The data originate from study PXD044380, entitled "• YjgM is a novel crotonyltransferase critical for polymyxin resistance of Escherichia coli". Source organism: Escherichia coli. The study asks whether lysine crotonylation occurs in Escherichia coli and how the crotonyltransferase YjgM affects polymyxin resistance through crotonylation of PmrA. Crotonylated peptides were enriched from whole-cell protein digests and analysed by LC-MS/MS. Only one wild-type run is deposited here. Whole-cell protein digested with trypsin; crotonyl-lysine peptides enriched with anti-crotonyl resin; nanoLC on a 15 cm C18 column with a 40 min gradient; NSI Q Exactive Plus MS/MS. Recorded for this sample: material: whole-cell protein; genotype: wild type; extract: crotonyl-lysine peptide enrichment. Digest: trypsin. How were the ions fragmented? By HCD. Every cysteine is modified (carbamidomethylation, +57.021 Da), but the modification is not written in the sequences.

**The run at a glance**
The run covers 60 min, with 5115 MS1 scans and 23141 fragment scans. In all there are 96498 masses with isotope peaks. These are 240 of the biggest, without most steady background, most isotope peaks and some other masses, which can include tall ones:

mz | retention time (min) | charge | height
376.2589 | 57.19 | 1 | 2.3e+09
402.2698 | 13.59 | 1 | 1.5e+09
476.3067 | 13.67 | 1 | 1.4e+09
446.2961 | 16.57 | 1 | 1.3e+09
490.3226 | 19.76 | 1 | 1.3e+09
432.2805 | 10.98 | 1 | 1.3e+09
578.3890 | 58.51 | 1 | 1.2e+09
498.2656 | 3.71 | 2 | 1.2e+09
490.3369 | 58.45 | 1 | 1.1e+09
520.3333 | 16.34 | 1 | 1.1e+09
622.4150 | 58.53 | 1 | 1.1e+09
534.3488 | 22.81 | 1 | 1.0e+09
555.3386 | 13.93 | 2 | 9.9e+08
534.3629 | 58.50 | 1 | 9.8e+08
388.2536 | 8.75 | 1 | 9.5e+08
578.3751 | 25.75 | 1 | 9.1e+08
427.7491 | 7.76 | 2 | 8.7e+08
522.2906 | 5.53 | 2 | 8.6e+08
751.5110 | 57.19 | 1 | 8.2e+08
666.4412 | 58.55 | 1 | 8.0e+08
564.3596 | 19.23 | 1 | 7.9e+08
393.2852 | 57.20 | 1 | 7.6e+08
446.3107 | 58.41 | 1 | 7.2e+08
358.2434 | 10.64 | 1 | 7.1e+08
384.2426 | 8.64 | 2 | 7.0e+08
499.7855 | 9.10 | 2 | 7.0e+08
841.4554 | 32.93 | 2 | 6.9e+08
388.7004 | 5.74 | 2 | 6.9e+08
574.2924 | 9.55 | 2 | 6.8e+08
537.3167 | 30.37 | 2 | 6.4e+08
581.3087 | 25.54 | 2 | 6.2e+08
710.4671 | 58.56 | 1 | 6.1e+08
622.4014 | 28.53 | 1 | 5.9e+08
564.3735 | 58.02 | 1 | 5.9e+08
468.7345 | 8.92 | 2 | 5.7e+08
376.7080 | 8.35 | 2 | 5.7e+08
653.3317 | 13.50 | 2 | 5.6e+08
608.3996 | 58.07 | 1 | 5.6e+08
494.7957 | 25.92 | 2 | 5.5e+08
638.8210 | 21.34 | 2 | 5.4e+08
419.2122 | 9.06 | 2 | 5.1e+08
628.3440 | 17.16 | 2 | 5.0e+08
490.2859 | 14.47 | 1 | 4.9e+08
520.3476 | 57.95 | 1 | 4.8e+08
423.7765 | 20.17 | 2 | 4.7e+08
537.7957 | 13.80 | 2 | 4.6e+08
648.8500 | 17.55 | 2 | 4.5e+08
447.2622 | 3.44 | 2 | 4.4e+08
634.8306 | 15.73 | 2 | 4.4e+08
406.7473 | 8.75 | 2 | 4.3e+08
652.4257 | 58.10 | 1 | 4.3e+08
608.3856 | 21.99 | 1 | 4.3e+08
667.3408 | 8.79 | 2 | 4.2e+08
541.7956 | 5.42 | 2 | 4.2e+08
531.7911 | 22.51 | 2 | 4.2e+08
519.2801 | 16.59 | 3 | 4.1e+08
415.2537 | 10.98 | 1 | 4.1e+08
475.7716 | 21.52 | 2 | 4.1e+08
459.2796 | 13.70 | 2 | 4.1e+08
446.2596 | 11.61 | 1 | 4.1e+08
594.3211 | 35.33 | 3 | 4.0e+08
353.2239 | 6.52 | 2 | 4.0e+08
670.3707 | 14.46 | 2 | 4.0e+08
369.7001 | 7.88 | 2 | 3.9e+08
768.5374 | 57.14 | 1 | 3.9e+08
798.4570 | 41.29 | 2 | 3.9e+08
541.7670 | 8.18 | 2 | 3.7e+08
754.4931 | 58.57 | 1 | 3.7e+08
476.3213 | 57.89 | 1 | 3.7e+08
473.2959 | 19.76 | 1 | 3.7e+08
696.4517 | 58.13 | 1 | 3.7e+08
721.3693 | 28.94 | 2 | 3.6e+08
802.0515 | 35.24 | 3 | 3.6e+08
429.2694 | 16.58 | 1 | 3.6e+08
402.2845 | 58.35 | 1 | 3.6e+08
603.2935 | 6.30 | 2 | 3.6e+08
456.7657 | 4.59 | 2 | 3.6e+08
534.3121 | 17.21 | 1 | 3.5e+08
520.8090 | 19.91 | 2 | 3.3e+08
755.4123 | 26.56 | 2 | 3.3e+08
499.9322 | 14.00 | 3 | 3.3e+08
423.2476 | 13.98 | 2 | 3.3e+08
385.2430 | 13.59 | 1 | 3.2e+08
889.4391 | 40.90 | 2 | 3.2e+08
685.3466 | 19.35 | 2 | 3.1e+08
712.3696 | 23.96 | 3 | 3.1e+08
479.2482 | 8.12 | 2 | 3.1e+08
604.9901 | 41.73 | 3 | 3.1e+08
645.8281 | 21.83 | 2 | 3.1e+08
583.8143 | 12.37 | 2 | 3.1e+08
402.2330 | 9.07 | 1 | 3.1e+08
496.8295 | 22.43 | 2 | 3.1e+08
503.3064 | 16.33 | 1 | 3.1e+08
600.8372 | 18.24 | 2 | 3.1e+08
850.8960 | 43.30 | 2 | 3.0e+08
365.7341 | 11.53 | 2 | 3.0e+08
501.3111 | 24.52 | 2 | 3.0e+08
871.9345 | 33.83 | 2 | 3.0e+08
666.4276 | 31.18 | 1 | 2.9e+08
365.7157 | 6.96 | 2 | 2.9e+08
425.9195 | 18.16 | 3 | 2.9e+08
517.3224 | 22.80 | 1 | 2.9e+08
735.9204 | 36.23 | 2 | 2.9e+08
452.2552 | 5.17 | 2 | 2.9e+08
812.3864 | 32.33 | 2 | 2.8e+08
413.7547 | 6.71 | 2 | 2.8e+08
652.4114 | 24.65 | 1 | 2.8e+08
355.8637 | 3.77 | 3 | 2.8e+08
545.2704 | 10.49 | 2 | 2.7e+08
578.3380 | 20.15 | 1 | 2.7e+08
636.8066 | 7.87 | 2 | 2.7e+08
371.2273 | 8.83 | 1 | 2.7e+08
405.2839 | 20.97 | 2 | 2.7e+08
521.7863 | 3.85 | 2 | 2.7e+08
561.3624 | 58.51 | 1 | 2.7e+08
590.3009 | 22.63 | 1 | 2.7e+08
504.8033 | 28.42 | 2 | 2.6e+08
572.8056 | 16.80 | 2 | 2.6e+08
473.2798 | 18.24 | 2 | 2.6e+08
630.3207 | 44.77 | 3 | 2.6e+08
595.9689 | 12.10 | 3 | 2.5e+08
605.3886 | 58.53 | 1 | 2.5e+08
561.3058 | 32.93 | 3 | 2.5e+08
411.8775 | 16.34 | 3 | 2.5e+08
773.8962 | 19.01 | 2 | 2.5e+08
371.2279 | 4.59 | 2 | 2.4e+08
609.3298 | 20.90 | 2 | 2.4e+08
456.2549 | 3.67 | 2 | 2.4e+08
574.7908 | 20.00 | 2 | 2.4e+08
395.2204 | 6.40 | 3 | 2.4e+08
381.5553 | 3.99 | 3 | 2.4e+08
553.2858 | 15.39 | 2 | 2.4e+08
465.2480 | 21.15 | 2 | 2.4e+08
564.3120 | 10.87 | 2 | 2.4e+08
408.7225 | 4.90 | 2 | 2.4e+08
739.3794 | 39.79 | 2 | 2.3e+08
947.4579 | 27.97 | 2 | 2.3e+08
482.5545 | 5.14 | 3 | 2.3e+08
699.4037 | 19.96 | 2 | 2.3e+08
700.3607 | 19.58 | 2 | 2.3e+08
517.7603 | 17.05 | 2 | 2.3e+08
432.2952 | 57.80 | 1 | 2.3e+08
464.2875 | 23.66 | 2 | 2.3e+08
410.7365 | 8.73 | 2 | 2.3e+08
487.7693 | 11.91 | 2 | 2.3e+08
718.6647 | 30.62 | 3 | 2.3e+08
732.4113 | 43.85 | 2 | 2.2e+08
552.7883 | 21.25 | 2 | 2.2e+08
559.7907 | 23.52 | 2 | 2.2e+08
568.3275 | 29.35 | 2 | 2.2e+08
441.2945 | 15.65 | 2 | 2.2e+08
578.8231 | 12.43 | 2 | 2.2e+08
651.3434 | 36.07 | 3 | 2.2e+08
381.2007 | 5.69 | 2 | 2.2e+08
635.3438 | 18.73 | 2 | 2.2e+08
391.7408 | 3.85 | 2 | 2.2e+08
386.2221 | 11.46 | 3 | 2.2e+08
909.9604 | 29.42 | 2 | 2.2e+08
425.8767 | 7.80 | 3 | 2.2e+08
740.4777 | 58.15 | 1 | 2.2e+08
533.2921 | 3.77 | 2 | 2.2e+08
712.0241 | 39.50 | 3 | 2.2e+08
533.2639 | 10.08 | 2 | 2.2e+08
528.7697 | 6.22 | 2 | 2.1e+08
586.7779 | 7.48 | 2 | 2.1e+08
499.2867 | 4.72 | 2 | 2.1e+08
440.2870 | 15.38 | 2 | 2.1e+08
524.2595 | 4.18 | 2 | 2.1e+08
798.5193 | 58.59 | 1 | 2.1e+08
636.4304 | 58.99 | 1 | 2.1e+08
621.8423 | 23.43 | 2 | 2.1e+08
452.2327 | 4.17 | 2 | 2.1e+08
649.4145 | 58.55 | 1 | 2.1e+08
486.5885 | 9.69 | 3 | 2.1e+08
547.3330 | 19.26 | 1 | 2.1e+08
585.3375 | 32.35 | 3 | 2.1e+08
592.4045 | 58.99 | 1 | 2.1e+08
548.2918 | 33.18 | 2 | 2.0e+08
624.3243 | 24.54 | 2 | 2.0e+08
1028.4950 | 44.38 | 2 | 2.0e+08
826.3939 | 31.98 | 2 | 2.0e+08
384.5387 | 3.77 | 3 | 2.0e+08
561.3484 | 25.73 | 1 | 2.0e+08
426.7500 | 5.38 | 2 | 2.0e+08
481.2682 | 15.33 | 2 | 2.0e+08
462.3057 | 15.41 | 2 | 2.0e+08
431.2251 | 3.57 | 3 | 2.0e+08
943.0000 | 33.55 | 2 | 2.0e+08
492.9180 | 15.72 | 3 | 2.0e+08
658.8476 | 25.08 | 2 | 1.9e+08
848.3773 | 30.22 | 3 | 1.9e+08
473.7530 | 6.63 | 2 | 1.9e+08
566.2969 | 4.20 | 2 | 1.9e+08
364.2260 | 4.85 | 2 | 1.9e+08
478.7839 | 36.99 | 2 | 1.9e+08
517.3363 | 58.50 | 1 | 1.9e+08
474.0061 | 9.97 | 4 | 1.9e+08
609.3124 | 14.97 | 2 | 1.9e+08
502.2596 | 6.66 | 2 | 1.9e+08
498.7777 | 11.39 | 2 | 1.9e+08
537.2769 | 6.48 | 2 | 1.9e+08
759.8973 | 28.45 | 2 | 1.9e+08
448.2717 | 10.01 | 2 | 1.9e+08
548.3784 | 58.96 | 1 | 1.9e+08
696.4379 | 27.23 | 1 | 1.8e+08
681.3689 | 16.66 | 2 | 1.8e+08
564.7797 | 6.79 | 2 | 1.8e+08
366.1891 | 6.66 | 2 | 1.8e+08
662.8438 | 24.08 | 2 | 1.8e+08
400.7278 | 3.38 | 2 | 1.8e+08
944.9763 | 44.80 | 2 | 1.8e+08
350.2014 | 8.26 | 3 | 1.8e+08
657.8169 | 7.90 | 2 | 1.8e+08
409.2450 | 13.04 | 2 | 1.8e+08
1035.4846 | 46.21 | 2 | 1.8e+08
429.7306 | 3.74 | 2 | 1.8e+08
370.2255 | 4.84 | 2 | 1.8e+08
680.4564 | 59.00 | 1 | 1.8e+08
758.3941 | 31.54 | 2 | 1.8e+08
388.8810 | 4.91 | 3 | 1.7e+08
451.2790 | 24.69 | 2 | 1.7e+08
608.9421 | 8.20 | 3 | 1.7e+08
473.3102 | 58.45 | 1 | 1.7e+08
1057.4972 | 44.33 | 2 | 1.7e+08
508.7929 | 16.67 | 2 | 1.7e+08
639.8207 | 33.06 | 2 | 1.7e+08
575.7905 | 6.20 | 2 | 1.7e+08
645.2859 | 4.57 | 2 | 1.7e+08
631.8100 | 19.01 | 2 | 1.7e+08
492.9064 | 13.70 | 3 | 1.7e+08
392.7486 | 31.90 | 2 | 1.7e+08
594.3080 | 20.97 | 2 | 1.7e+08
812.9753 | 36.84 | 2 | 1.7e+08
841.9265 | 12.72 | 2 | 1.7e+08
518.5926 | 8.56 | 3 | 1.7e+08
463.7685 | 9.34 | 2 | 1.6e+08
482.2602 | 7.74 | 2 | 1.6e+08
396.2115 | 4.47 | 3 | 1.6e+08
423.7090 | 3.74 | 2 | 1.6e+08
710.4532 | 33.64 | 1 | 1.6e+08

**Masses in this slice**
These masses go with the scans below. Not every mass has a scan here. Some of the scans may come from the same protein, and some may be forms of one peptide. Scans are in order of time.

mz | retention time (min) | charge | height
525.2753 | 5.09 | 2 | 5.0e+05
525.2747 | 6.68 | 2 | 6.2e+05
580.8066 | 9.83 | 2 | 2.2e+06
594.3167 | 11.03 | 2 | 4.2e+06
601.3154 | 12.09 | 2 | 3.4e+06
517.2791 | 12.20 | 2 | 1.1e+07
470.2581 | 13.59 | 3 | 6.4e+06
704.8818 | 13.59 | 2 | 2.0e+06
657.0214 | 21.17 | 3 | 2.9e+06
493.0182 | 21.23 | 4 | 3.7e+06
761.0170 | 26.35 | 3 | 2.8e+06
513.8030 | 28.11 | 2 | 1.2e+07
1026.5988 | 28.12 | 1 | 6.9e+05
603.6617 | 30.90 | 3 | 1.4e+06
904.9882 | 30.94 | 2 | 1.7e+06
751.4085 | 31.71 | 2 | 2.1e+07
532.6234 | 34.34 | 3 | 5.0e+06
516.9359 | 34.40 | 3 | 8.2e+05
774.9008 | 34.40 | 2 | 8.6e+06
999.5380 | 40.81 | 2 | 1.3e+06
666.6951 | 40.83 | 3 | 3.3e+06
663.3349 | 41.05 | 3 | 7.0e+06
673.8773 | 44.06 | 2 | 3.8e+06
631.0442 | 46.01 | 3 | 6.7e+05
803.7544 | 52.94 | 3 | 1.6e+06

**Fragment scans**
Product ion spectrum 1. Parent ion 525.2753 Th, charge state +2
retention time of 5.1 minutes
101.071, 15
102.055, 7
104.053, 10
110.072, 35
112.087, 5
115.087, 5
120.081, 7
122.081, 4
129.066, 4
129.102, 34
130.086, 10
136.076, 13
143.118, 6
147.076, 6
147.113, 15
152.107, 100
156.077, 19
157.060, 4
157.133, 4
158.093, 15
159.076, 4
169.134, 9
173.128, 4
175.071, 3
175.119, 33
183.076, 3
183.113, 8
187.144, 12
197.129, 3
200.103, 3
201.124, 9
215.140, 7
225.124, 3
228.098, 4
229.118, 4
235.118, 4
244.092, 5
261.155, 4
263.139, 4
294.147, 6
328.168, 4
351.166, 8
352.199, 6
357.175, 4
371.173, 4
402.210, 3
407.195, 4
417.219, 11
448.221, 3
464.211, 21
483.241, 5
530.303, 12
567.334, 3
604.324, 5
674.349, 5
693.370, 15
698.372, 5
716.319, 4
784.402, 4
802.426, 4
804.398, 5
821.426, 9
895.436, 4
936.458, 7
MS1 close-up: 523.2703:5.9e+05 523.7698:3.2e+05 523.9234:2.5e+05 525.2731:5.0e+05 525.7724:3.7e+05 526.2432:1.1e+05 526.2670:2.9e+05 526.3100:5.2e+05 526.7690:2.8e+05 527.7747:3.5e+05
Rank 1: LDQYIQNR - high, 90%
Source protein: L-threonine dehydratase catabolic TdcB (tdcB, P0AGF8)
Annotated peaks: 101.071 (Q immonium); 112.087 (R-NH3 immonium); 136.076 (Y immonium); 158.093 (y1-NH3); 175.119 (y1); 201.124 (a2); 229.118 (b2); 357.175 (b3); 417.219 (y3); 530.303 (y4); 693.370 (y5); 804.398 (y6-NH3); 821.426 (y6); 936.458 (y7)

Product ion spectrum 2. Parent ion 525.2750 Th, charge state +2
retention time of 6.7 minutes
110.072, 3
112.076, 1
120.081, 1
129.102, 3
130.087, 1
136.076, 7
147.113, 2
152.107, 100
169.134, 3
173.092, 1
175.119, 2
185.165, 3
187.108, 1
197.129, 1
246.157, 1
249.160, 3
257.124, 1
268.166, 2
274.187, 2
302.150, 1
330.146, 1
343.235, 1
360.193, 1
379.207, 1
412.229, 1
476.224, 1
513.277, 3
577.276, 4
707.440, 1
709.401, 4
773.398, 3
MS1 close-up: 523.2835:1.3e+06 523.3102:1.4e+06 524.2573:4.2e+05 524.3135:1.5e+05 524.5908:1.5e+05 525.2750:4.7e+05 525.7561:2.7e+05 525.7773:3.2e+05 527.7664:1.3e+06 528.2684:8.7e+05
Rank 1: IYK(+68.03)TGM(+15.99)PR - high, 90%
Source protein: L-threonine dehydratase catabolic TdcB (tdcB, P0AGF8)
Annotated peaks: 136.076 (Y immonium); 175.119 (y1); 249.160 (a2); 412.229 (y4-CH4SO); 476.224 (y4); 513.277 (y5-CH4SO); 577.276 (y5); 709.401 (y6-CH4SO); 773.398 (y6)

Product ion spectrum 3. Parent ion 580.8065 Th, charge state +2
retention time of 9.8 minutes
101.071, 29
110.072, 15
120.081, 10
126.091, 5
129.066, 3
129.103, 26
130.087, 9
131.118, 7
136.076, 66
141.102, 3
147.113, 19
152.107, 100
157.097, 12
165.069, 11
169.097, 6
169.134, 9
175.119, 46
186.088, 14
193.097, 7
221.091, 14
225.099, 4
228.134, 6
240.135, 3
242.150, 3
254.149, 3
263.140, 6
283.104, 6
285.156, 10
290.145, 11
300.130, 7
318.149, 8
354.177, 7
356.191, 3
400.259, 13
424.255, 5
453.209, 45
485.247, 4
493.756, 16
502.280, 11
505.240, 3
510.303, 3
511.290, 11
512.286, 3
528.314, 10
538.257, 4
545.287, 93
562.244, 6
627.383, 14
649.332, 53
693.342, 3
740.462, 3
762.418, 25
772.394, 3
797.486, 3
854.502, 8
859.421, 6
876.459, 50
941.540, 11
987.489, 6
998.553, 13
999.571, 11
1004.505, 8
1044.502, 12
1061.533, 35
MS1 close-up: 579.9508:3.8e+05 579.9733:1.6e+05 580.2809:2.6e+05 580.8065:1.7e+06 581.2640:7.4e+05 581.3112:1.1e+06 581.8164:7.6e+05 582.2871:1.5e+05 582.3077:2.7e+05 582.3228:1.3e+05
Rank 1: VGQNLK(+68.03)YDR - very high, 99%
Source protein: DNA polymerase I (polA, P00582)
Annotated peaks: 101.071 (Q immonium); 129.103 (a2); 136.076 (Y immonium); 157.097 (b2); 175.119 (y1); 186.088 (internal-GQ); 228.134 (internal-NL); 285.156 (b3); 290.145 (y2); 300.130 (internal-GQN); 356.191 (internal-QNL); 424.255 (internal-NLK(+68.03)); 453.209 (y3); 485.247 (b8-NH3++); 493.756 (b8++); 512.286 (b5); 649.332 (y4); 762.418 (y5); 859.421 (y6-NH3); 876.459 (y6); 987.489 (y7-NH3); 1004.505 (y7); 1044.502 (y8-NH3); 1061.533 (y8)

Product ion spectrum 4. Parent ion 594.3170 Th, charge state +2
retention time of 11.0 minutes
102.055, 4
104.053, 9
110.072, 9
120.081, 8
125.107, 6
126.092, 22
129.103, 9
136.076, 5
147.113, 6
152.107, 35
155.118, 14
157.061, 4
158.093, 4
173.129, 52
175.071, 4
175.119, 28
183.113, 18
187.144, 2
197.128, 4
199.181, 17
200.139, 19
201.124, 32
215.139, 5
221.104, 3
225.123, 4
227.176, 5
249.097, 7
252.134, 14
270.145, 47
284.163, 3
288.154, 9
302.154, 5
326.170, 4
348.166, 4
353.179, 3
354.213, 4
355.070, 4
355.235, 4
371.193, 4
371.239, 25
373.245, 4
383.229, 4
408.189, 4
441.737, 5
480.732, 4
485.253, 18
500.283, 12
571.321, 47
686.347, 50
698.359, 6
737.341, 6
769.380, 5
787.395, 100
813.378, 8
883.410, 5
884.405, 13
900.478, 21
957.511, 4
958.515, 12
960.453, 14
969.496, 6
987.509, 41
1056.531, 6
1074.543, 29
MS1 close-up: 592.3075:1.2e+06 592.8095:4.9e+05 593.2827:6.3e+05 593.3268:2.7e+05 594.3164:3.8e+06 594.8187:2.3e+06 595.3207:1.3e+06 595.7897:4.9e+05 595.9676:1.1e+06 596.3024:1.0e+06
Rank 1: LSSLTDAEK(+68.03)R - very high, 99%
Source protein: L-threonine dehydratase catabolic TdcB (tdcB, P0AGF8)
Annotated peaks: 102.055 (E immonium); 157.061 (internal-SS-H2O); 158.093 (y1-NH3); 173.129 (a2); 175.071 (internal-SS); 175.119 (y1); 183.113 (b2-H2O); 187.144 (internal-LT-CO); 197.128 (internal-LT-H2O); 201.124 (b2); 215.139 (internal-LT); 270.145 (b3-H2O); 288.154 (b3); 326.170 (internal-EK(+68.03)); 354.213 (y2-NH3); 371.239 (y2); 383.229 (b4-H2O); 441.737 (y7-H2O++); 485.253 (y8-H2O++); 500.283 (y3); 571.321 (y4); 686.347 (y5); 769.380 (y6-H2O); 787.395 (y6); 900.478 (y7); 969.496 (y8-H2O); 987.509 (y8); 1056.531 (y9-H2O); 1074.543 (y9)

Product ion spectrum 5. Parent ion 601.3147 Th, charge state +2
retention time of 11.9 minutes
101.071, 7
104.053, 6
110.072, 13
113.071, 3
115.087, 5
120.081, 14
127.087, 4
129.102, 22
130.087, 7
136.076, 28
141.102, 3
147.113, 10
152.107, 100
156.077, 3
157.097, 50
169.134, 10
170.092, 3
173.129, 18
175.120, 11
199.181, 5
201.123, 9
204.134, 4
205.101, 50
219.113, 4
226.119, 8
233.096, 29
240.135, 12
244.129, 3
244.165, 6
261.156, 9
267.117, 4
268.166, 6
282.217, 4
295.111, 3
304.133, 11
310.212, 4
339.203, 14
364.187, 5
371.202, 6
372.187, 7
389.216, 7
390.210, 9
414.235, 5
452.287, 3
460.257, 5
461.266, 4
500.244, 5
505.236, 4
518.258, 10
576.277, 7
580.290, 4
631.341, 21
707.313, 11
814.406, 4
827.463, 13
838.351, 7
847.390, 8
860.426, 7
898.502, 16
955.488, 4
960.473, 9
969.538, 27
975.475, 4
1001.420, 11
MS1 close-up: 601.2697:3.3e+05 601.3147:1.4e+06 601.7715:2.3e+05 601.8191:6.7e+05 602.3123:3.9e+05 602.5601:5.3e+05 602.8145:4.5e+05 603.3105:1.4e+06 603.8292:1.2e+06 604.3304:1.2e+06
Rank 1: TMAAK(+68.03)LEQNK - very high, 99%
Source protein: DNA polymerase I (polA, P00582)
Annotated peaks: 101.071 (Q immonium); 104.053 (M immonium); 129.102 (y1-H2O); 130.087 (y1-NH3); 147.113 (y1); 205.101 (a2); 233.096 (b2); 244.129 (y2-NH3); 261.156 (y2); 304.133 (b3); 339.203 (internal-AAK(+68.03)); 371.202 (y3-H2O); 372.187 (y3-NH3); 389.216 (y3); 414.235 (y6++); 452.287 (internal-AAK(+68.03)L); 500.244 (y4-H2O); 518.258 (y4); 631.341 (y5); 827.463 (y6); 898.502 (y7); 969.538 (y8)

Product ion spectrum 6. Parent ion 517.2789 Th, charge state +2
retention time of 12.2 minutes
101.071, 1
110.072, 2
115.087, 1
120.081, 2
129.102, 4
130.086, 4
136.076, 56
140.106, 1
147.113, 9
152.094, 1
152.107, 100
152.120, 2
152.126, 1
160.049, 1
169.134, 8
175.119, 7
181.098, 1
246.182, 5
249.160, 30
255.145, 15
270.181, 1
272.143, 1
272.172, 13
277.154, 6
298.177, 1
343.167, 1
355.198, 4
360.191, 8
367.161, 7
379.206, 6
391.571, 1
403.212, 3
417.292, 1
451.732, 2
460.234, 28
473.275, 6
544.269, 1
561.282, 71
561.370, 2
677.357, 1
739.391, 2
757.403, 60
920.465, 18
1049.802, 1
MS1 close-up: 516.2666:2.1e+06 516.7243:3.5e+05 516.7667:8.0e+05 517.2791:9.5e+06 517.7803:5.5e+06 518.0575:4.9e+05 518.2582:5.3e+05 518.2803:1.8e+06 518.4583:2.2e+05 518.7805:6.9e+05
Compared with scan 2, this peptide measures about 15.99 Da lighter. The peaks in common include scan 2's y1. Moved by the same mass: scan 2's y4 to 460.234, y5 to 561.282, y6 to 757.403.
Rank 1: IYK(+68.03)TGMPR - very high, 99%
Source protein: L-threonine dehydratase catabolic TdcB (tdcB, P0AGF8)
Annotated peaks: 136.076 (Y immonium); 175.119 (y1); 249.160 (a2); 255.145 (y2-NH3); 270.181 (internal-K(+68.03)T-CO); 272.143 (y5-H2O++); 272.172 (y2); 277.154 (b2); 298.177 (internal-K(+68.03)T); 355.198 (internal-K(+68.03)TG); 360.191 (internal-YK(+68.03)); 379.206 (y6++); 403.212 (y3); 451.732 (y7-H2O++); 460.234 (y4); 473.275 (b3); 561.282 (y5); 739.391 (y6-H2O); 757.403 (y6); 920.465 (y7)

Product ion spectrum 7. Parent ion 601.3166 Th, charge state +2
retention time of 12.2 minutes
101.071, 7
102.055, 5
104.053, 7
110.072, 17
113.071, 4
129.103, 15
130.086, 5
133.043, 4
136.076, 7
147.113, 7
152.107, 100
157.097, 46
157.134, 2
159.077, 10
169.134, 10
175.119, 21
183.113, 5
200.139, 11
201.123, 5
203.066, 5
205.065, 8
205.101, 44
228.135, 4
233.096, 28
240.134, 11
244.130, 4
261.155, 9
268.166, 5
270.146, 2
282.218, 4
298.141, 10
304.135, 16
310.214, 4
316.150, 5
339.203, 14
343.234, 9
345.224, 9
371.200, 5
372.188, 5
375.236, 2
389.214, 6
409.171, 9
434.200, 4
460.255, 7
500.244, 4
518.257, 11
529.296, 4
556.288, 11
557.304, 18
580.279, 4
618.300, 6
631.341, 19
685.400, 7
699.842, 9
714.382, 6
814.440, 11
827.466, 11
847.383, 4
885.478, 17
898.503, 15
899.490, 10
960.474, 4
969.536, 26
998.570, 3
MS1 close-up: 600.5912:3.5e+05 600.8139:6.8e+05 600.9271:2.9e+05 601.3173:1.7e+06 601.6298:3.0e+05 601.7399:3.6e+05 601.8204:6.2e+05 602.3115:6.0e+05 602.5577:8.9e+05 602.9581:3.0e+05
Same precursor as scan 5 and at about the same time. Shared peaks include that scan's y1, y2, y3, y4, y5, y6, y7 and y8.
Rank 1: TMAAK(+68.03)LEQNK - very high, 99%
Source protein: DNA polymerase I (polA, P00582)
Annotated peaks: 101.071 (Q immonium); 102.055 (E immonium); 104.053 (M immonium); 129.103 (y1-H2O); 130.086 (y1-NH3); 147.113 (y1); 205.101 (a2); 233.096 (b2); 244.130 (y2-NH3); 261.155 (y2); 304.135 (b3); 339.203 (internal-AAK(+68.03)); 372.188 (y3-NH3); 389.214 (y3); 500.244 (y4-H2O); 518.257 (y4); 631.341 (y5); 827.466 (y6); 898.503 (y7); 969.536 (y8)

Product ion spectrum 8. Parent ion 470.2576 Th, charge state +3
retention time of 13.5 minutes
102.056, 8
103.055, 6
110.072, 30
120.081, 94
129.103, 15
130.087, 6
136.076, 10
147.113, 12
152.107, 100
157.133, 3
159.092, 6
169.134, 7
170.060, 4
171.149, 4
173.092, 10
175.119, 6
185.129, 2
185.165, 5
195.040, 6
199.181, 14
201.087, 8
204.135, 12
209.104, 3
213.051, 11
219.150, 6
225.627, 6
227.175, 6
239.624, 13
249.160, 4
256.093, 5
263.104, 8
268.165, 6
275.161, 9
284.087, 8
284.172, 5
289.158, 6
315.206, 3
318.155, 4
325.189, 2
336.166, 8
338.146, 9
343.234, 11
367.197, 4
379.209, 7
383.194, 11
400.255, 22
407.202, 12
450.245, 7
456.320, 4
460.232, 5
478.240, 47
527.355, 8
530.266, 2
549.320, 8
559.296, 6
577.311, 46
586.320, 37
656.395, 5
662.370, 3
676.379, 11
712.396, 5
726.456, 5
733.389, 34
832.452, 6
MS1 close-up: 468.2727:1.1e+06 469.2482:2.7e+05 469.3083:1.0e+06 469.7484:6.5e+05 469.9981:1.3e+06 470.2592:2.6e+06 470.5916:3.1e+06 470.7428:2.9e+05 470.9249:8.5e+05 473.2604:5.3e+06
Rank 1: PTHAAVVFDAK(+68.03)GK - high, 90%
Source protein: DNA polymerase I (polA, P00582)
Annotated peaks: 110.072 (H immonium); 120.081 (F immonium); 129.103 (y1-H2O); 130.087 (y1-NH3); 147.113 (y1); 204.135 (y2); 209.104 (internal-HA); 239.624 (b5++); 263.104 (internal-FD); 268.165 (internal-AK(+68.03)); 289.158 (b6++); 318.155 (b3-H2O); 325.189 (internal-AK(+68.03)G); 336.166 (b3); 367.197 (y6++); 379.209 (a4); 383.194 (internal-DAK(+68.03)); 400.255 (y3); 407.202 (b4); 450.245 (a5); 460.232 (b5-H2O); 478.240 (b5); 559.296 (b6-H2O); 577.311 (b6); 586.320 (y5); 676.379 (b7); 733.389 (y6); 832.452 (y7)

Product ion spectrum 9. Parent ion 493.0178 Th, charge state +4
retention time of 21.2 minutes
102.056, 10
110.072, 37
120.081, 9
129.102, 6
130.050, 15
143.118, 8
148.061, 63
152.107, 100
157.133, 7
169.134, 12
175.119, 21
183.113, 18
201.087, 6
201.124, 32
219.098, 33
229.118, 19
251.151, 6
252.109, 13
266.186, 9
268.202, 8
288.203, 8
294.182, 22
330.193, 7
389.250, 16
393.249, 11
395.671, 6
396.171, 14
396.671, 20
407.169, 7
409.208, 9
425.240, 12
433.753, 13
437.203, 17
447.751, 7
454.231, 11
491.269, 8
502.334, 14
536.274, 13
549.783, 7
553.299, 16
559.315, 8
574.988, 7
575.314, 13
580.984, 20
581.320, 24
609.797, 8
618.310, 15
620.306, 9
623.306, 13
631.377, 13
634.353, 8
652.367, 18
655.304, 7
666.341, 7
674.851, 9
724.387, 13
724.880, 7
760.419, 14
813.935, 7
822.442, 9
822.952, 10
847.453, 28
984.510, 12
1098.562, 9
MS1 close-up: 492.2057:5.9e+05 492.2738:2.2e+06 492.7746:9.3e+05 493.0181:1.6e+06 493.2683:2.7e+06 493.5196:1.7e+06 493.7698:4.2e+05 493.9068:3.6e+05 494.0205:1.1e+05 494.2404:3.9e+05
Rank 1: IDPK(+68.03)VLHNHSEELTLR - very high, 99%
Source protein: DNA polymerase I (polA, P00582)
Annotated peaks: 102.056 (E immonium); 110.072 (H immonium); 175.119 (y1); 201.124 (a2); 229.118 (b2); 288.203 (y2); 389.250 (y3); 393.249 (internal-PK(+68.03)V); 409.208 (internal-DPK(+68.03)); 502.334 (y4); 549.783 (y9++); 580.984 (y14+++); 581.320 (y14+++ isotope); 609.797 (y10-NH3++); 618.310 (y10++); 631.377 (y5); 666.341 (y11-NH3++); 674.851 (y11++); 724.387 (y12++); 760.419 (y6); 813.935 (y13-NH3++); 822.442 (y13++); 847.453 (y7); 984.510 (y8); 1098.562 (y9)

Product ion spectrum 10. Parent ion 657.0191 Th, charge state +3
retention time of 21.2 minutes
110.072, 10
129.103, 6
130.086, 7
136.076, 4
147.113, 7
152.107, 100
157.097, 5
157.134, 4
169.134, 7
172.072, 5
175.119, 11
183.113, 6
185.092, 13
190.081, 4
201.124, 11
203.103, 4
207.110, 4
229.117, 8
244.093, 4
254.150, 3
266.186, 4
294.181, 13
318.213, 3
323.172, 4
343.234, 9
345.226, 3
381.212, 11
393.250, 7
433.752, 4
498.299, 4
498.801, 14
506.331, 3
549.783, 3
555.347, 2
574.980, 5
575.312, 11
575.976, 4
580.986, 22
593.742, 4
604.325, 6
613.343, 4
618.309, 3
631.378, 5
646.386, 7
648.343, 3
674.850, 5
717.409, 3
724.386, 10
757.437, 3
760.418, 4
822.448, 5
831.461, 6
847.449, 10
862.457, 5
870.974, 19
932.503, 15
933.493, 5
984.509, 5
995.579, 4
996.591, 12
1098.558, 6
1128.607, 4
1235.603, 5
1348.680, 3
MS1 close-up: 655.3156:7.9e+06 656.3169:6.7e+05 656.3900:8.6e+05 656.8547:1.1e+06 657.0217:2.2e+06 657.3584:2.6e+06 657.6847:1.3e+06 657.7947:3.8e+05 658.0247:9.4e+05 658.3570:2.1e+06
Same neutral mass as scan 9, at another charge and at about the same time. The peaks in common include that scan's y8, y9, y9++, y10++, y11++, y12++, y13++ and y14+++.
Rank 1: IDPK(+68.03)VLHNHSEELTLR - very high, 99%
Source protein: DNA polymerase I (polA, P00582)
Annotated peaks: 110.072 (H immonium); 175.119 (y1); 201.124 (a2); 229.117 (b2); 393.250 (internal-PK(+68.03)V); 506.331 (internal-PK(+68.03)VL); 549.783 (y9++); 580.986 (y14+++); 604.325 (b5-NH3); 618.309 (y10++); 631.378 (y5); 674.850 (y11++); 717.409 (b6-NH3); 724.386 (y12++); 757.437 (internal-PK(+68.03)VLHN); 760.418 (y6); 822.448 (y13++); 847.449 (y7); 862.457 (y14-NH3++); 870.974 (y14++); 984.509 (y8); 1098.558 (y9); 1235.603 (y10); 1348.680 (y11)

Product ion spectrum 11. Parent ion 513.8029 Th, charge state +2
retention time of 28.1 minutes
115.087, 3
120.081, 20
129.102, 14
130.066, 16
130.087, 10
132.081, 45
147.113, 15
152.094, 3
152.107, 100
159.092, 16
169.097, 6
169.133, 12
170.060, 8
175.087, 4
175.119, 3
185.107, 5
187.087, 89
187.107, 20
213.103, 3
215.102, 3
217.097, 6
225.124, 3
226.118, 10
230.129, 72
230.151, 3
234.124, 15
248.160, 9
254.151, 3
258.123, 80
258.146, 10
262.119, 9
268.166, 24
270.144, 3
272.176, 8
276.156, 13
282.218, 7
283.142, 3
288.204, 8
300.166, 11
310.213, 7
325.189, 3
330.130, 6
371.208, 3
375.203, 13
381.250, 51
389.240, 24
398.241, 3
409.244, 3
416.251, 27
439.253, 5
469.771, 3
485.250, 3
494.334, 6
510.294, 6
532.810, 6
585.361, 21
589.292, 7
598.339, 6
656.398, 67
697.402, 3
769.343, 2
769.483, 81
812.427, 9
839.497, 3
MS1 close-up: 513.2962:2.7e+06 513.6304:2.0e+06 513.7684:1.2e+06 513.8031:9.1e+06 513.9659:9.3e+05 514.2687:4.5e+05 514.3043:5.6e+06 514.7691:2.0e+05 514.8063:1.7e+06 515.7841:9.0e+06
Rank 1: AWIAK(+68.03)LEK - very high, 99%
Source protein: DNA polymerase I (polA, P00582)
Annotated peaks: 129.102 (y1-H2O); 130.087 (y1-NH3); 147.113 (y1); 159.092 (W immonium); 230.129 (a2); 258.123 (b2); 258.146 (y2-H2O); 276.156 (y2); 371.208 (b3); 381.250 (internal-IAK(+68.03)); 389.240 (y3); 439.253 (internal-K(+68.03)LE); 469.771 (y7-NH3++); 494.334 (internal-IAK(+68.03)L); 510.294 (internal-AK(+68.03)LE); 585.361 (y4); 656.398 (y5); 769.483 (y6)

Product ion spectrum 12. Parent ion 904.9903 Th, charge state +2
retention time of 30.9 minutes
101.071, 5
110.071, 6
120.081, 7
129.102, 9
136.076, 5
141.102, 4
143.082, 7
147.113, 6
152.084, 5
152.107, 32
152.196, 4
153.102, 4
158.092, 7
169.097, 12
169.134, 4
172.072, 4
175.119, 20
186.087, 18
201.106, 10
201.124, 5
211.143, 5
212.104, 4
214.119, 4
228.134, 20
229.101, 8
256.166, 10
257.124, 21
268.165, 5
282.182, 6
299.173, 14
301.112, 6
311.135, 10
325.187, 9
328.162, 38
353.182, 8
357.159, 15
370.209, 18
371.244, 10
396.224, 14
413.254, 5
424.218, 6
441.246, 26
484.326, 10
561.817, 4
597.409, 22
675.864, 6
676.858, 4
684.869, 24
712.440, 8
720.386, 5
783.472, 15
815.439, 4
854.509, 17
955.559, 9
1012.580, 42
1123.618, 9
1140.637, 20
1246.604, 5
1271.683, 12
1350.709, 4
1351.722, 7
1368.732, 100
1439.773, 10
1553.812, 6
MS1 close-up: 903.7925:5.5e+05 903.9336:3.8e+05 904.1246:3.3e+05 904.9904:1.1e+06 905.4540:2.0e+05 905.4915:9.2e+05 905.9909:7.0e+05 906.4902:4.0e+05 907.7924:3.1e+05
Rank 1: AAINAPMQGTAADIIK(+68.03)R - very high, 99%
Source protein: DNA polymerase I (polA, P00582)
Annotated peaks: 101.071 (Q immonium); 141.102 (internal-AP-CO); 143.082 (b2); 158.092 (y1-NH3); 169.097 (internal-AP); 175.119 (y1); 186.087 (internal-NA); 201.106 (internal-PM-CO); 228.134 (internal-IN); 229.101 (internal-PM); 256.166 (b3); 299.173 (internal-AIN); 353.182 (b4-NH3); 357.159 (internal-PMQ); 370.209 (b4); 371.244 (y2); 396.224 (internal-INAP); 413.254 (a5); 424.218 (b5-NH3); 441.246 (b5); 484.326 (y3); 561.817 (y10-H2O++); 597.409 (y4); 675.864 (y12-H2O++); 684.869 (y12++); 712.440 (y5); 720.386 (y13++); 783.472 (y6); 854.509 (y7); 955.559 (y8); 1012.580 (y9); 1123.618 (y10-NH3); 1140.637 (y10); 1271.683 (y11); 1350.709 (y12-H2O); 1368.732 (y12); 1439.773 (y13); 1553.812 (y14)

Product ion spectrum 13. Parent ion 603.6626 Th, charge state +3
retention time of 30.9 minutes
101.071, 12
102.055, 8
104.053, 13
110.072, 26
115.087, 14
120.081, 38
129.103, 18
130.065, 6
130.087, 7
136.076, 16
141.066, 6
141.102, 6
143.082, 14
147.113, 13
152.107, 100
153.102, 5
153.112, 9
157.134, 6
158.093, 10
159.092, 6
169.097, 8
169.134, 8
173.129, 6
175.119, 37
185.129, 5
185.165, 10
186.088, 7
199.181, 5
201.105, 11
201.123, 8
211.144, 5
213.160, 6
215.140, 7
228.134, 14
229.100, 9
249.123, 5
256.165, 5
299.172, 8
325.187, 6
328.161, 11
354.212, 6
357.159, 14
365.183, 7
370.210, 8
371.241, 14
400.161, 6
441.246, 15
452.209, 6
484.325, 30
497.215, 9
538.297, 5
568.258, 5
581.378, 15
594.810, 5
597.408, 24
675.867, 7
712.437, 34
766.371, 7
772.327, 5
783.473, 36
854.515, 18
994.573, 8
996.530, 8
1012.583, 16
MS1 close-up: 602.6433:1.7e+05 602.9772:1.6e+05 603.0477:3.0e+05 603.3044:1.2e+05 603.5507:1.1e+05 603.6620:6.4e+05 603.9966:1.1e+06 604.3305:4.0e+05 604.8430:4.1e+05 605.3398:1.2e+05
The same neutral mass as scan 12, in a different charge state and at about the same time. Shared peaks include scan 12's y1, y2, y3, y4, y5, y6, y7 and y9.
Rank 1: AAINAPMQGTAADIIK(+68.03)R - very high, 99%
Source protein: DNA polymerase I (polA, P00582)
Annotated peaks: 101.071 (Q immonium); 104.053 (M immonium); 115.087 (a2); 143.082 (b2); 158.093 (y1-NH3); 175.119 (y1); 256.165 (b3); 299.172 (internal-AIN); 354.212 (y2-NH3); 357.159 (internal-PMQ); 370.210 (b4); 371.241 (y2); 441.246 (b5); 484.325 (y3); 538.297 (b6); 597.408 (y4); 675.867 (y12-H2O++); 712.437 (y5); 783.473 (y6); 854.515 (y7); 994.573 (y9-H2O); 1012.583 (y9)

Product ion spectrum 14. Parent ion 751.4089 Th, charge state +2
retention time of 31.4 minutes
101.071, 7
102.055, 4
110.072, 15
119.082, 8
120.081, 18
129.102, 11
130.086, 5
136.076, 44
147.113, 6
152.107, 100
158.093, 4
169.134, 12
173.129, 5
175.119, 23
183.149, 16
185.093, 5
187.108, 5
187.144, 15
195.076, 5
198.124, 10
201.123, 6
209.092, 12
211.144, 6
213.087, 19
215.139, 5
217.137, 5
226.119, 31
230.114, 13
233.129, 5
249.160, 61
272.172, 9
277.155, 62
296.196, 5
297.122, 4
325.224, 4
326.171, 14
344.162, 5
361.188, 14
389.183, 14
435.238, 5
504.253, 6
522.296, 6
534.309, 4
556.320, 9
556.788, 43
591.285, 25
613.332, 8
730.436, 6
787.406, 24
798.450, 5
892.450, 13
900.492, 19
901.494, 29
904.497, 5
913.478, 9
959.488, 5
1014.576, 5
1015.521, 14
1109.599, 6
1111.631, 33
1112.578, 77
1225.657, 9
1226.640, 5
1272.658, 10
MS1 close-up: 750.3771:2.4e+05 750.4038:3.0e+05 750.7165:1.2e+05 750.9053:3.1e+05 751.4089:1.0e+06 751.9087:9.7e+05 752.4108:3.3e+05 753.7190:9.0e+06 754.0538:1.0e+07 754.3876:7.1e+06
Rank 1: LYLPDIK(+68.03)SSNGAR - high, 90%
Source protein: DNA polymerase I (polA, P00582)
Annotated peaks: 136.076 (Y immonium); 158.093 (y1-NH3); 175.119 (y1); 183.149 (internal-LP-CO); 185.093 (internal-PD-CO); 211.144 (internal-LP); 213.087 (internal-PD); 249.160 (a2); 277.155 (b2); 326.171 (internal-LPD); 504.253 (y5); 522.296 (internal-PDIK(+68.03)); 556.788 (y10++); 591.285 (y6); 613.332 (y11++); 787.406 (y7); 900.492 (y8); 1015.521 (y9); 1112.578 (y10); 1225.657 (y11)

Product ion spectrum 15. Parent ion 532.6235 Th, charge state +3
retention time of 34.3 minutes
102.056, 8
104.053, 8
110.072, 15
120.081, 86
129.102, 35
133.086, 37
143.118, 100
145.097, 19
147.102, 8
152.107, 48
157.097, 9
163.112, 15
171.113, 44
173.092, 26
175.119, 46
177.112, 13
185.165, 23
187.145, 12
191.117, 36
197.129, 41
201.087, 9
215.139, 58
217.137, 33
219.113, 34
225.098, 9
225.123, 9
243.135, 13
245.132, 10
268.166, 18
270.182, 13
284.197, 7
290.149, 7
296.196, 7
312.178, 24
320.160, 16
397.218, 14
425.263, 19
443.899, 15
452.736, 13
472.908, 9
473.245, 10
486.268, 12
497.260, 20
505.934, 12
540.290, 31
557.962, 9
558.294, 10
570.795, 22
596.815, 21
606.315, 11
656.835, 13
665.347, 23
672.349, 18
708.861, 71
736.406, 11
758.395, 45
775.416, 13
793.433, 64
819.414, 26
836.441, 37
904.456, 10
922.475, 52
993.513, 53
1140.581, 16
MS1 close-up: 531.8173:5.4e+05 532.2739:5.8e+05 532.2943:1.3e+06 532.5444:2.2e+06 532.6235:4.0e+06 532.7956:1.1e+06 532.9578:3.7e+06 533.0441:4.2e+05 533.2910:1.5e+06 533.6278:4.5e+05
Rank 1: GLLTAFAEGK(+68.03)DIHR - very high, 99%
Source protein: DNA polymerase I (polA, P00582)
Annotated peaks: 102.056 (E immonium); 110.072 (H immonium); 120.081 (F immonium); 143.118 (a2); 145.097 (internal-TA-CO); 171.113 (b2); 173.092 (internal-TA); 175.119 (y1); 187.145 (internal-LT-CO); 191.117 (internal-AF-CO); 197.129 (internal-LT-H2O); 201.087 (internal-AE); 215.139 (internal-LT); 219.113 (internal-AF); 284.197 (b3); 290.149 (internal-AFA); 312.178 (y2); 320.160 (internal-TAF); 397.218 (y6++); 425.263 (y3); 452.736 (y7-H2O++); 497.260 (y8++); 540.290 (y4); 570.795 (y9++); 606.315 (y10++); 656.835 (y11++); 736.406 (y5); 775.416 (y6-H2O); 793.433 (y6); 904.456 (y7-H2O); 922.475 (y7); 993.513 (y8); 1140.581 (y9)

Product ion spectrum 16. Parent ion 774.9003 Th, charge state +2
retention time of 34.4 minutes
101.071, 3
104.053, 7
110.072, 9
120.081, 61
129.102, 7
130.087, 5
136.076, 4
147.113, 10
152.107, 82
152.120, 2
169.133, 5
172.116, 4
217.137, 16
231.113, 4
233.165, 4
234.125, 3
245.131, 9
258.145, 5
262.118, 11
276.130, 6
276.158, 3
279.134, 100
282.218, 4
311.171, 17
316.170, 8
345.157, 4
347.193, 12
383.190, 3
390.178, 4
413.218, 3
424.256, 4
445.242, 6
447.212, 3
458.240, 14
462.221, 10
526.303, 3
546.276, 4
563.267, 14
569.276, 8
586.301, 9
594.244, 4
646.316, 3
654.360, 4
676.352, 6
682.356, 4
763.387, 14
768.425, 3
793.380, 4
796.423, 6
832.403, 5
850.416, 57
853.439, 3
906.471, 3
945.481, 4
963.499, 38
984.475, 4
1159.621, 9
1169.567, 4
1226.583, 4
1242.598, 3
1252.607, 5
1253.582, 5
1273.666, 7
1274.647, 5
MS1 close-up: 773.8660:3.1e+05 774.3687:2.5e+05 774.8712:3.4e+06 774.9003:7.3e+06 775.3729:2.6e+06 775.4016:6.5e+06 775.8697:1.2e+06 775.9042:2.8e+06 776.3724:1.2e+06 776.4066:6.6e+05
Rank 1: GAFNK(+68.03)LSSLTDAEK - very high, 99%
Source protein: L-threonine dehydratase catabolic TdcB (tdcB, P0AGF8)
Annotated peaks: 101.071 (a2); 120.081 (F immonium); 129.102 (y1-H2O); 130.087 (y1-NH3); 147.113 (y1); 234.125 (internal-FN-CO); 258.145 (y2-H2O); 262.118 (internal-FN); 276.158 (y2); 311.171 (internal-NK(+68.03)); 347.193 (y3); 390.178 (b4); 424.256 (internal-NK(+68.03)L); 458.240 (internal-FNK(+68.03)); 462.221 (y4); 563.267 (y5); 569.276 (b5-NH3); 586.301 (b5); 676.352 (y6); 682.356 (b6-NH3); 763.387 (y7); 832.403 (y8-H2O); 850.416 (y8); 963.499 (y9); 1159.621 (y10)

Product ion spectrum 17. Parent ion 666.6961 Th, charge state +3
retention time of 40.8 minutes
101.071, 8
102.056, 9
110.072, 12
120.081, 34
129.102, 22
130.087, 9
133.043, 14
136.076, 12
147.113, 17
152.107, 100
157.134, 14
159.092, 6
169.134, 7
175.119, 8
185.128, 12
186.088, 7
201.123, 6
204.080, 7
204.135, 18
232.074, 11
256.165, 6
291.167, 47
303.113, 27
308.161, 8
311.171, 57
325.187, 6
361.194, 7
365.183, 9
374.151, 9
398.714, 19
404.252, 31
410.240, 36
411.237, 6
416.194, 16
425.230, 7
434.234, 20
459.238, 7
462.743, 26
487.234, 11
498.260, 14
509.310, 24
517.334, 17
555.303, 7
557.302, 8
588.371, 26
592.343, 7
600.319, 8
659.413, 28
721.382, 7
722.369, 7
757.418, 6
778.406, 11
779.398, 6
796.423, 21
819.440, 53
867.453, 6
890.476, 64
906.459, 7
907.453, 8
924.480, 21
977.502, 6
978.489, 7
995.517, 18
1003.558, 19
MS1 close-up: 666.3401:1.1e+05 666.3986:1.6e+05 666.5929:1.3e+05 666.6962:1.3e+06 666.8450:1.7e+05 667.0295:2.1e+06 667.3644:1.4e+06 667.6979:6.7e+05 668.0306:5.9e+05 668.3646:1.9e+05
Rank 1: NK(+68.03)VVTEGAGALACAALLSGK - very high, 99%
Source protein: L-threonine dehydratase catabolic TdcB (tdcB, P0AGF8)
Annotated peaks: 102.056 (E immonium); 129.102 (y1-H2O); 130.087 (y1-NH3); 133.043 (C(cam) immonium); 147.113 (y1); 157.134 (internal-AL-CO); 185.128 (internal-AL); 186.088 (internal-GAG); 201.123 (internal-VT); 204.080 (internal-AC-CO); 204.135 (y2); 232.074 (internal-AC); 256.165 (internal-ALA); 291.167 (y3); 303.113 (internal-ACA); 311.171 (b2); 361.194 (b6-H2O++); 374.151 (internal-ACAA); 398.714 (b7++); 404.252 (y4); 410.240 (b3); 416.194 (internal-ALAC); 425.230 (b8-H2O++); 434.234 (b8++); 462.743 (b9++); 498.260 (b10++); 509.310 (b4); 517.334 (y5); 557.302 (y12-H2O++); 588.371 (y6); 592.343 (b5-H2O); 659.413 (y7); 721.382 (b6-H2O); 722.369 (b6-NH3); 778.406 (b7-H2O); 779.398 (b7-NH3); 796.423 (b7); 819.440 (y8); 867.453 (b8); 890.476 (y9); 906.459 (b9-H2O); 907.453 (b9-NH3); 924.480 (b9); 977.502 (b10-H2O); 978.489 (b10-NH3); 995.517 (b10); 1003.558 (y10)

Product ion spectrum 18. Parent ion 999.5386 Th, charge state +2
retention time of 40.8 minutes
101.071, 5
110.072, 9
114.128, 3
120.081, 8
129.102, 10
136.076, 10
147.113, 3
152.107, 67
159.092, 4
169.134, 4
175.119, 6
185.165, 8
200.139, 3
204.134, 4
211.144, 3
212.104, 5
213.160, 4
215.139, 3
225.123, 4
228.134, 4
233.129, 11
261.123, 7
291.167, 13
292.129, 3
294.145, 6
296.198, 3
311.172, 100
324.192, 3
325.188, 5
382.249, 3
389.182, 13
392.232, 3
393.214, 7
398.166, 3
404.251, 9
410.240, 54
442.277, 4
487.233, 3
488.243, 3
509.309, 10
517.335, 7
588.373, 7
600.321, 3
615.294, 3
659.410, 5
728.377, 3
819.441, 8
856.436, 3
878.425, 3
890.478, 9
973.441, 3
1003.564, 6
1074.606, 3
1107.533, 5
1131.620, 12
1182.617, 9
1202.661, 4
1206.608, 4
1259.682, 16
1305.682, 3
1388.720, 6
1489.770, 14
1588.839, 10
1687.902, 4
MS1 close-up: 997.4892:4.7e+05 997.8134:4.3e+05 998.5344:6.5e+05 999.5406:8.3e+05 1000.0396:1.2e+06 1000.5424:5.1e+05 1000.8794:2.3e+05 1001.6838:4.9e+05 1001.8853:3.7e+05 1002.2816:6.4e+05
Same neutral mass as scan 17, in a different charge state and at about the same time. The peaks in common include scan 17's y3, y4, y5, y6, y7, y8, y9 and y10.
Rank 1: NK(+68.03)VVTEGAGALACAALLSGK - very high, 99%
Source protein: L-threonine dehydratase catabolic TdcB (tdcB, P0AGF8)
Annotated peaks: 129.102 (y1-H2O); 147.113 (y1); 204.134 (y2); 291.167 (y3); 294.145 (b2-NH3); 296.198 (internal-K(+68.03)V); 311.172 (b2); 382.249 (a3); 392.232 (b3-H2O); 393.214 (b3-NH3); 404.251 (y4); 410.240 (b3); 509.309 (b4); 517.335 (y5); 588.373 (y6); 659.410 (y7); 819.441 (y8); 890.478 (y9); 1003.564 (y10); 1074.606 (y11); 1131.620 (y12); 1202.661 (y13); 1259.682 (y14); 1388.720 (y15); 1489.770 (y16); 1588.839 (y17); 1687.902 (y18)

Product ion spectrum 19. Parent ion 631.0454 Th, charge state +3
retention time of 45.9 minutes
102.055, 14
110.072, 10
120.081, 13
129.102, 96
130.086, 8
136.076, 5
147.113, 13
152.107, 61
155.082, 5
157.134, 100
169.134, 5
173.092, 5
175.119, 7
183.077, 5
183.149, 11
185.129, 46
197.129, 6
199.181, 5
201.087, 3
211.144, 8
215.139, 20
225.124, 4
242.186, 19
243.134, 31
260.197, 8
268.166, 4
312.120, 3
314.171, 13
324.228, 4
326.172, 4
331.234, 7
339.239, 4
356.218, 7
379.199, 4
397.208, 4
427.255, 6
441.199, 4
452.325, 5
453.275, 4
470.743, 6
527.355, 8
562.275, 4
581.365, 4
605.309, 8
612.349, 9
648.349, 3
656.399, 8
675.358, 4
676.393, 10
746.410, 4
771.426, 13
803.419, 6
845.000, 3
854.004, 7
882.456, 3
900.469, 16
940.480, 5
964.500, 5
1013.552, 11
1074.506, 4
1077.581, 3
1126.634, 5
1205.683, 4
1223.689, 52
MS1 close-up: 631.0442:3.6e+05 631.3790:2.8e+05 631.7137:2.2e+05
Rank 1: ALELLKPLLEDEK(+68.03)ALK - very high, 99%
Source protein: DNA polymerase I (polA, P00582)
Annotated peaks: 102.055 (E immonium); 129.102 (y1-H2O); 130.086 (y1-NH3); 147.113 (y1); 157.134 (a2); 183.149 (internal-PL-CO); 185.129 (b2); 211.144 (internal-PL); 215.139 (internal-LE-CO); 225.124 (internal-LE-H2O); 242.186 (y2-H2O); 243.134 (internal-LE); 260.197 (y2); 268.166 (internal-K(+68.03)A); 314.171 (b3); 324.228 (internal-PLL); 326.172 (internal-EK(+68.03)); 331.234 (y3); 339.239 (internal-LKP); 356.218 (internal-LEL); 379.199 (internal-EK(+68.03)A-H2O); 397.208 (internal-EK(+68.03)A); 427.255 (b4); 441.199 (internal-DEK(+68.03)); 452.325 (internal-LLKP); 527.355 (y4); 612.349 (y10++); 656.399 (y5); 676.393 (y11++); 771.426 (y6); 845.000 (y14-H2O++); 854.004 (y14++); 882.456 (y7-H2O); 900.469 (y7); 1013.552 (y8); 1126.634 (y9); 1205.683 (y10-H2O); 1223.689 (y10)

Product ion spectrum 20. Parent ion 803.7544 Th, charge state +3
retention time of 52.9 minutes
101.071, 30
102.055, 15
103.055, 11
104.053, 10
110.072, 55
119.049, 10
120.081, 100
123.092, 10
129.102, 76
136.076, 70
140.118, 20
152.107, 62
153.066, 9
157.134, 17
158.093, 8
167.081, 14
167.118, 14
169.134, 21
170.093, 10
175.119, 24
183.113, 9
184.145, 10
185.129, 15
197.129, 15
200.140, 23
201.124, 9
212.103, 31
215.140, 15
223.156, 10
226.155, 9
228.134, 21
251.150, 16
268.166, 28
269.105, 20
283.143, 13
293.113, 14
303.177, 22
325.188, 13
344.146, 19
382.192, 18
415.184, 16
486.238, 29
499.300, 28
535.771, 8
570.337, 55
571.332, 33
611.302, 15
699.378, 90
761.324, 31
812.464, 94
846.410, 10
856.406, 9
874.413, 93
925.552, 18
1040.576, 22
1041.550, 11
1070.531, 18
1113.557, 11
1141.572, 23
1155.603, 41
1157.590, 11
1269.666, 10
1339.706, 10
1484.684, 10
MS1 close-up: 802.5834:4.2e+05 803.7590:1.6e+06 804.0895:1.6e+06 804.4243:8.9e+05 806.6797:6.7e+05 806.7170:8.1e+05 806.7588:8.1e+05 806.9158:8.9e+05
Rank 1: MHITYDLPVAIDDIIEAK(+68.03)QR - very high, 99%
Source protein: L-threonine dehydratase catabolic TdcB (tdcB, P0AGF8)
Annotated peaks: 101.071 (Q immonium); 102.055 (E immonium); 104.053 (M immonium); 110.072 (H immonium); 136.076 (Y immonium); 157.134 (internal-AI-CO); 158.093 (y1-NH3); 169.134 (internal-PV-CO); 175.119 (y1); 185.129 (internal-AI); 197.129 (internal-PV); 215.140 (internal-IT); 223.156 (internal-HI-CO); 251.150 (internal-HI); 268.166 (internal-AK(+68.03)); 269.105 (b2); 303.177 (y2); 325.188 (internal-K(+68.03)Q); 344.146 (internal-IDD); 382.192 (b3); 415.184 (internal-AIDD); 486.238 (b8++); 499.300 (y3); 535.771 (b9++); 570.337 (y4); 611.302 (internal-PVAIDD); 699.378 (y5); 761.324 (b6); 812.464 (y6); 856.406 (b7-H2O); 874.413 (b7); 925.552 (y7); 1040.576 (y8); 1070.531 (b9); 1141.572 (b10); 1155.603 (y9)

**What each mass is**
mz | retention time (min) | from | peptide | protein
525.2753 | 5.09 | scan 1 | LDQYIQNR | tdcB
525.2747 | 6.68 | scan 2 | IYK(+68.03)TGM(+15.99)PR | tdcB
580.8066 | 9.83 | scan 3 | VGQNLK(+68.03)YDR | polA
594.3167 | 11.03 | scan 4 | LSSLTDAEK(+68.03)R | tdcB
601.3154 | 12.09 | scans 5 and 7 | TMAAK(+68.03)LEQNK | polA
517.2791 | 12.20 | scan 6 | IYK(+68.03)TGMPR | tdcB
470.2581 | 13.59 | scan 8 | PTHAAVVFDAK(+68.03)GK | polA
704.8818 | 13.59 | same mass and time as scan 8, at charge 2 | PTHAAVVFDAK(+68.03)GK | polA
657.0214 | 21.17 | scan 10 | IDPK(+68.03)VLHNHSEELTLR | polA
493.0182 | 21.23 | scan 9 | IDPK(+68.03)VLHNHSEELTLR | polA
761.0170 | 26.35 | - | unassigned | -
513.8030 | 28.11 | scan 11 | AWIAK(+68.03)LEK | polA
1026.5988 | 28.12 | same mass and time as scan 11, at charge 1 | AWIAK(+68.03)LEK | polA
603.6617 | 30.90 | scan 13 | AAINAPMQGTAADIIK(+68.03)R | polA
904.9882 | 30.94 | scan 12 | AAINAPMQGTAADIIK(+68.03)R | polA
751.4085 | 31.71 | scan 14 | LYLPDIK(+68.03)SSNGAR | polA
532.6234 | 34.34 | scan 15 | GLLTAFAEGK(+68.03)DIHR | polA
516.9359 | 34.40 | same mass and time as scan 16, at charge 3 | GAFNK(+68.03)LSSLTDAEK | tdcB
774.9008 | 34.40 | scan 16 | GAFNK(+68.03)LSSLTDAEK | tdcB
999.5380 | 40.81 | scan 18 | NK(+68.03)VVTEGAGALACAALLSGK | tdcB
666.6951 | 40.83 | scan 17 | NK(+68.03)VVTEGAGALACAALLSGK | tdcB
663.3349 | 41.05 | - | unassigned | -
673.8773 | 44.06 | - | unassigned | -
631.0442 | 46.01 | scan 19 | ALELLKPLLEDEK(+68.03)ALK | polA
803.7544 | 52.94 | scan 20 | MHITYDLPVAIDDIIEAK(+68.03)QR | tdcB

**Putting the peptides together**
- Scans 1, 2, 4, 6, 16, 17, 18 and 20: 6 peptides of L-threonine dehydratase catabolic TdcB (tdcB, P0AGF8). These scans cover residues 1-20, 25-32, 61-75 and 277-304 of its 329 residues.
- Scans 3, 5, 7, 8, 9, 10, 11, 12, 13, 14, 15 and 19: 9 peptides of DNA polymerase I (polA, P00582). These scans cover residues 55-67, 231-240, 341-348, 401-425, 547-562, 722-735, 823-835 and 842-858 of its 928 residues.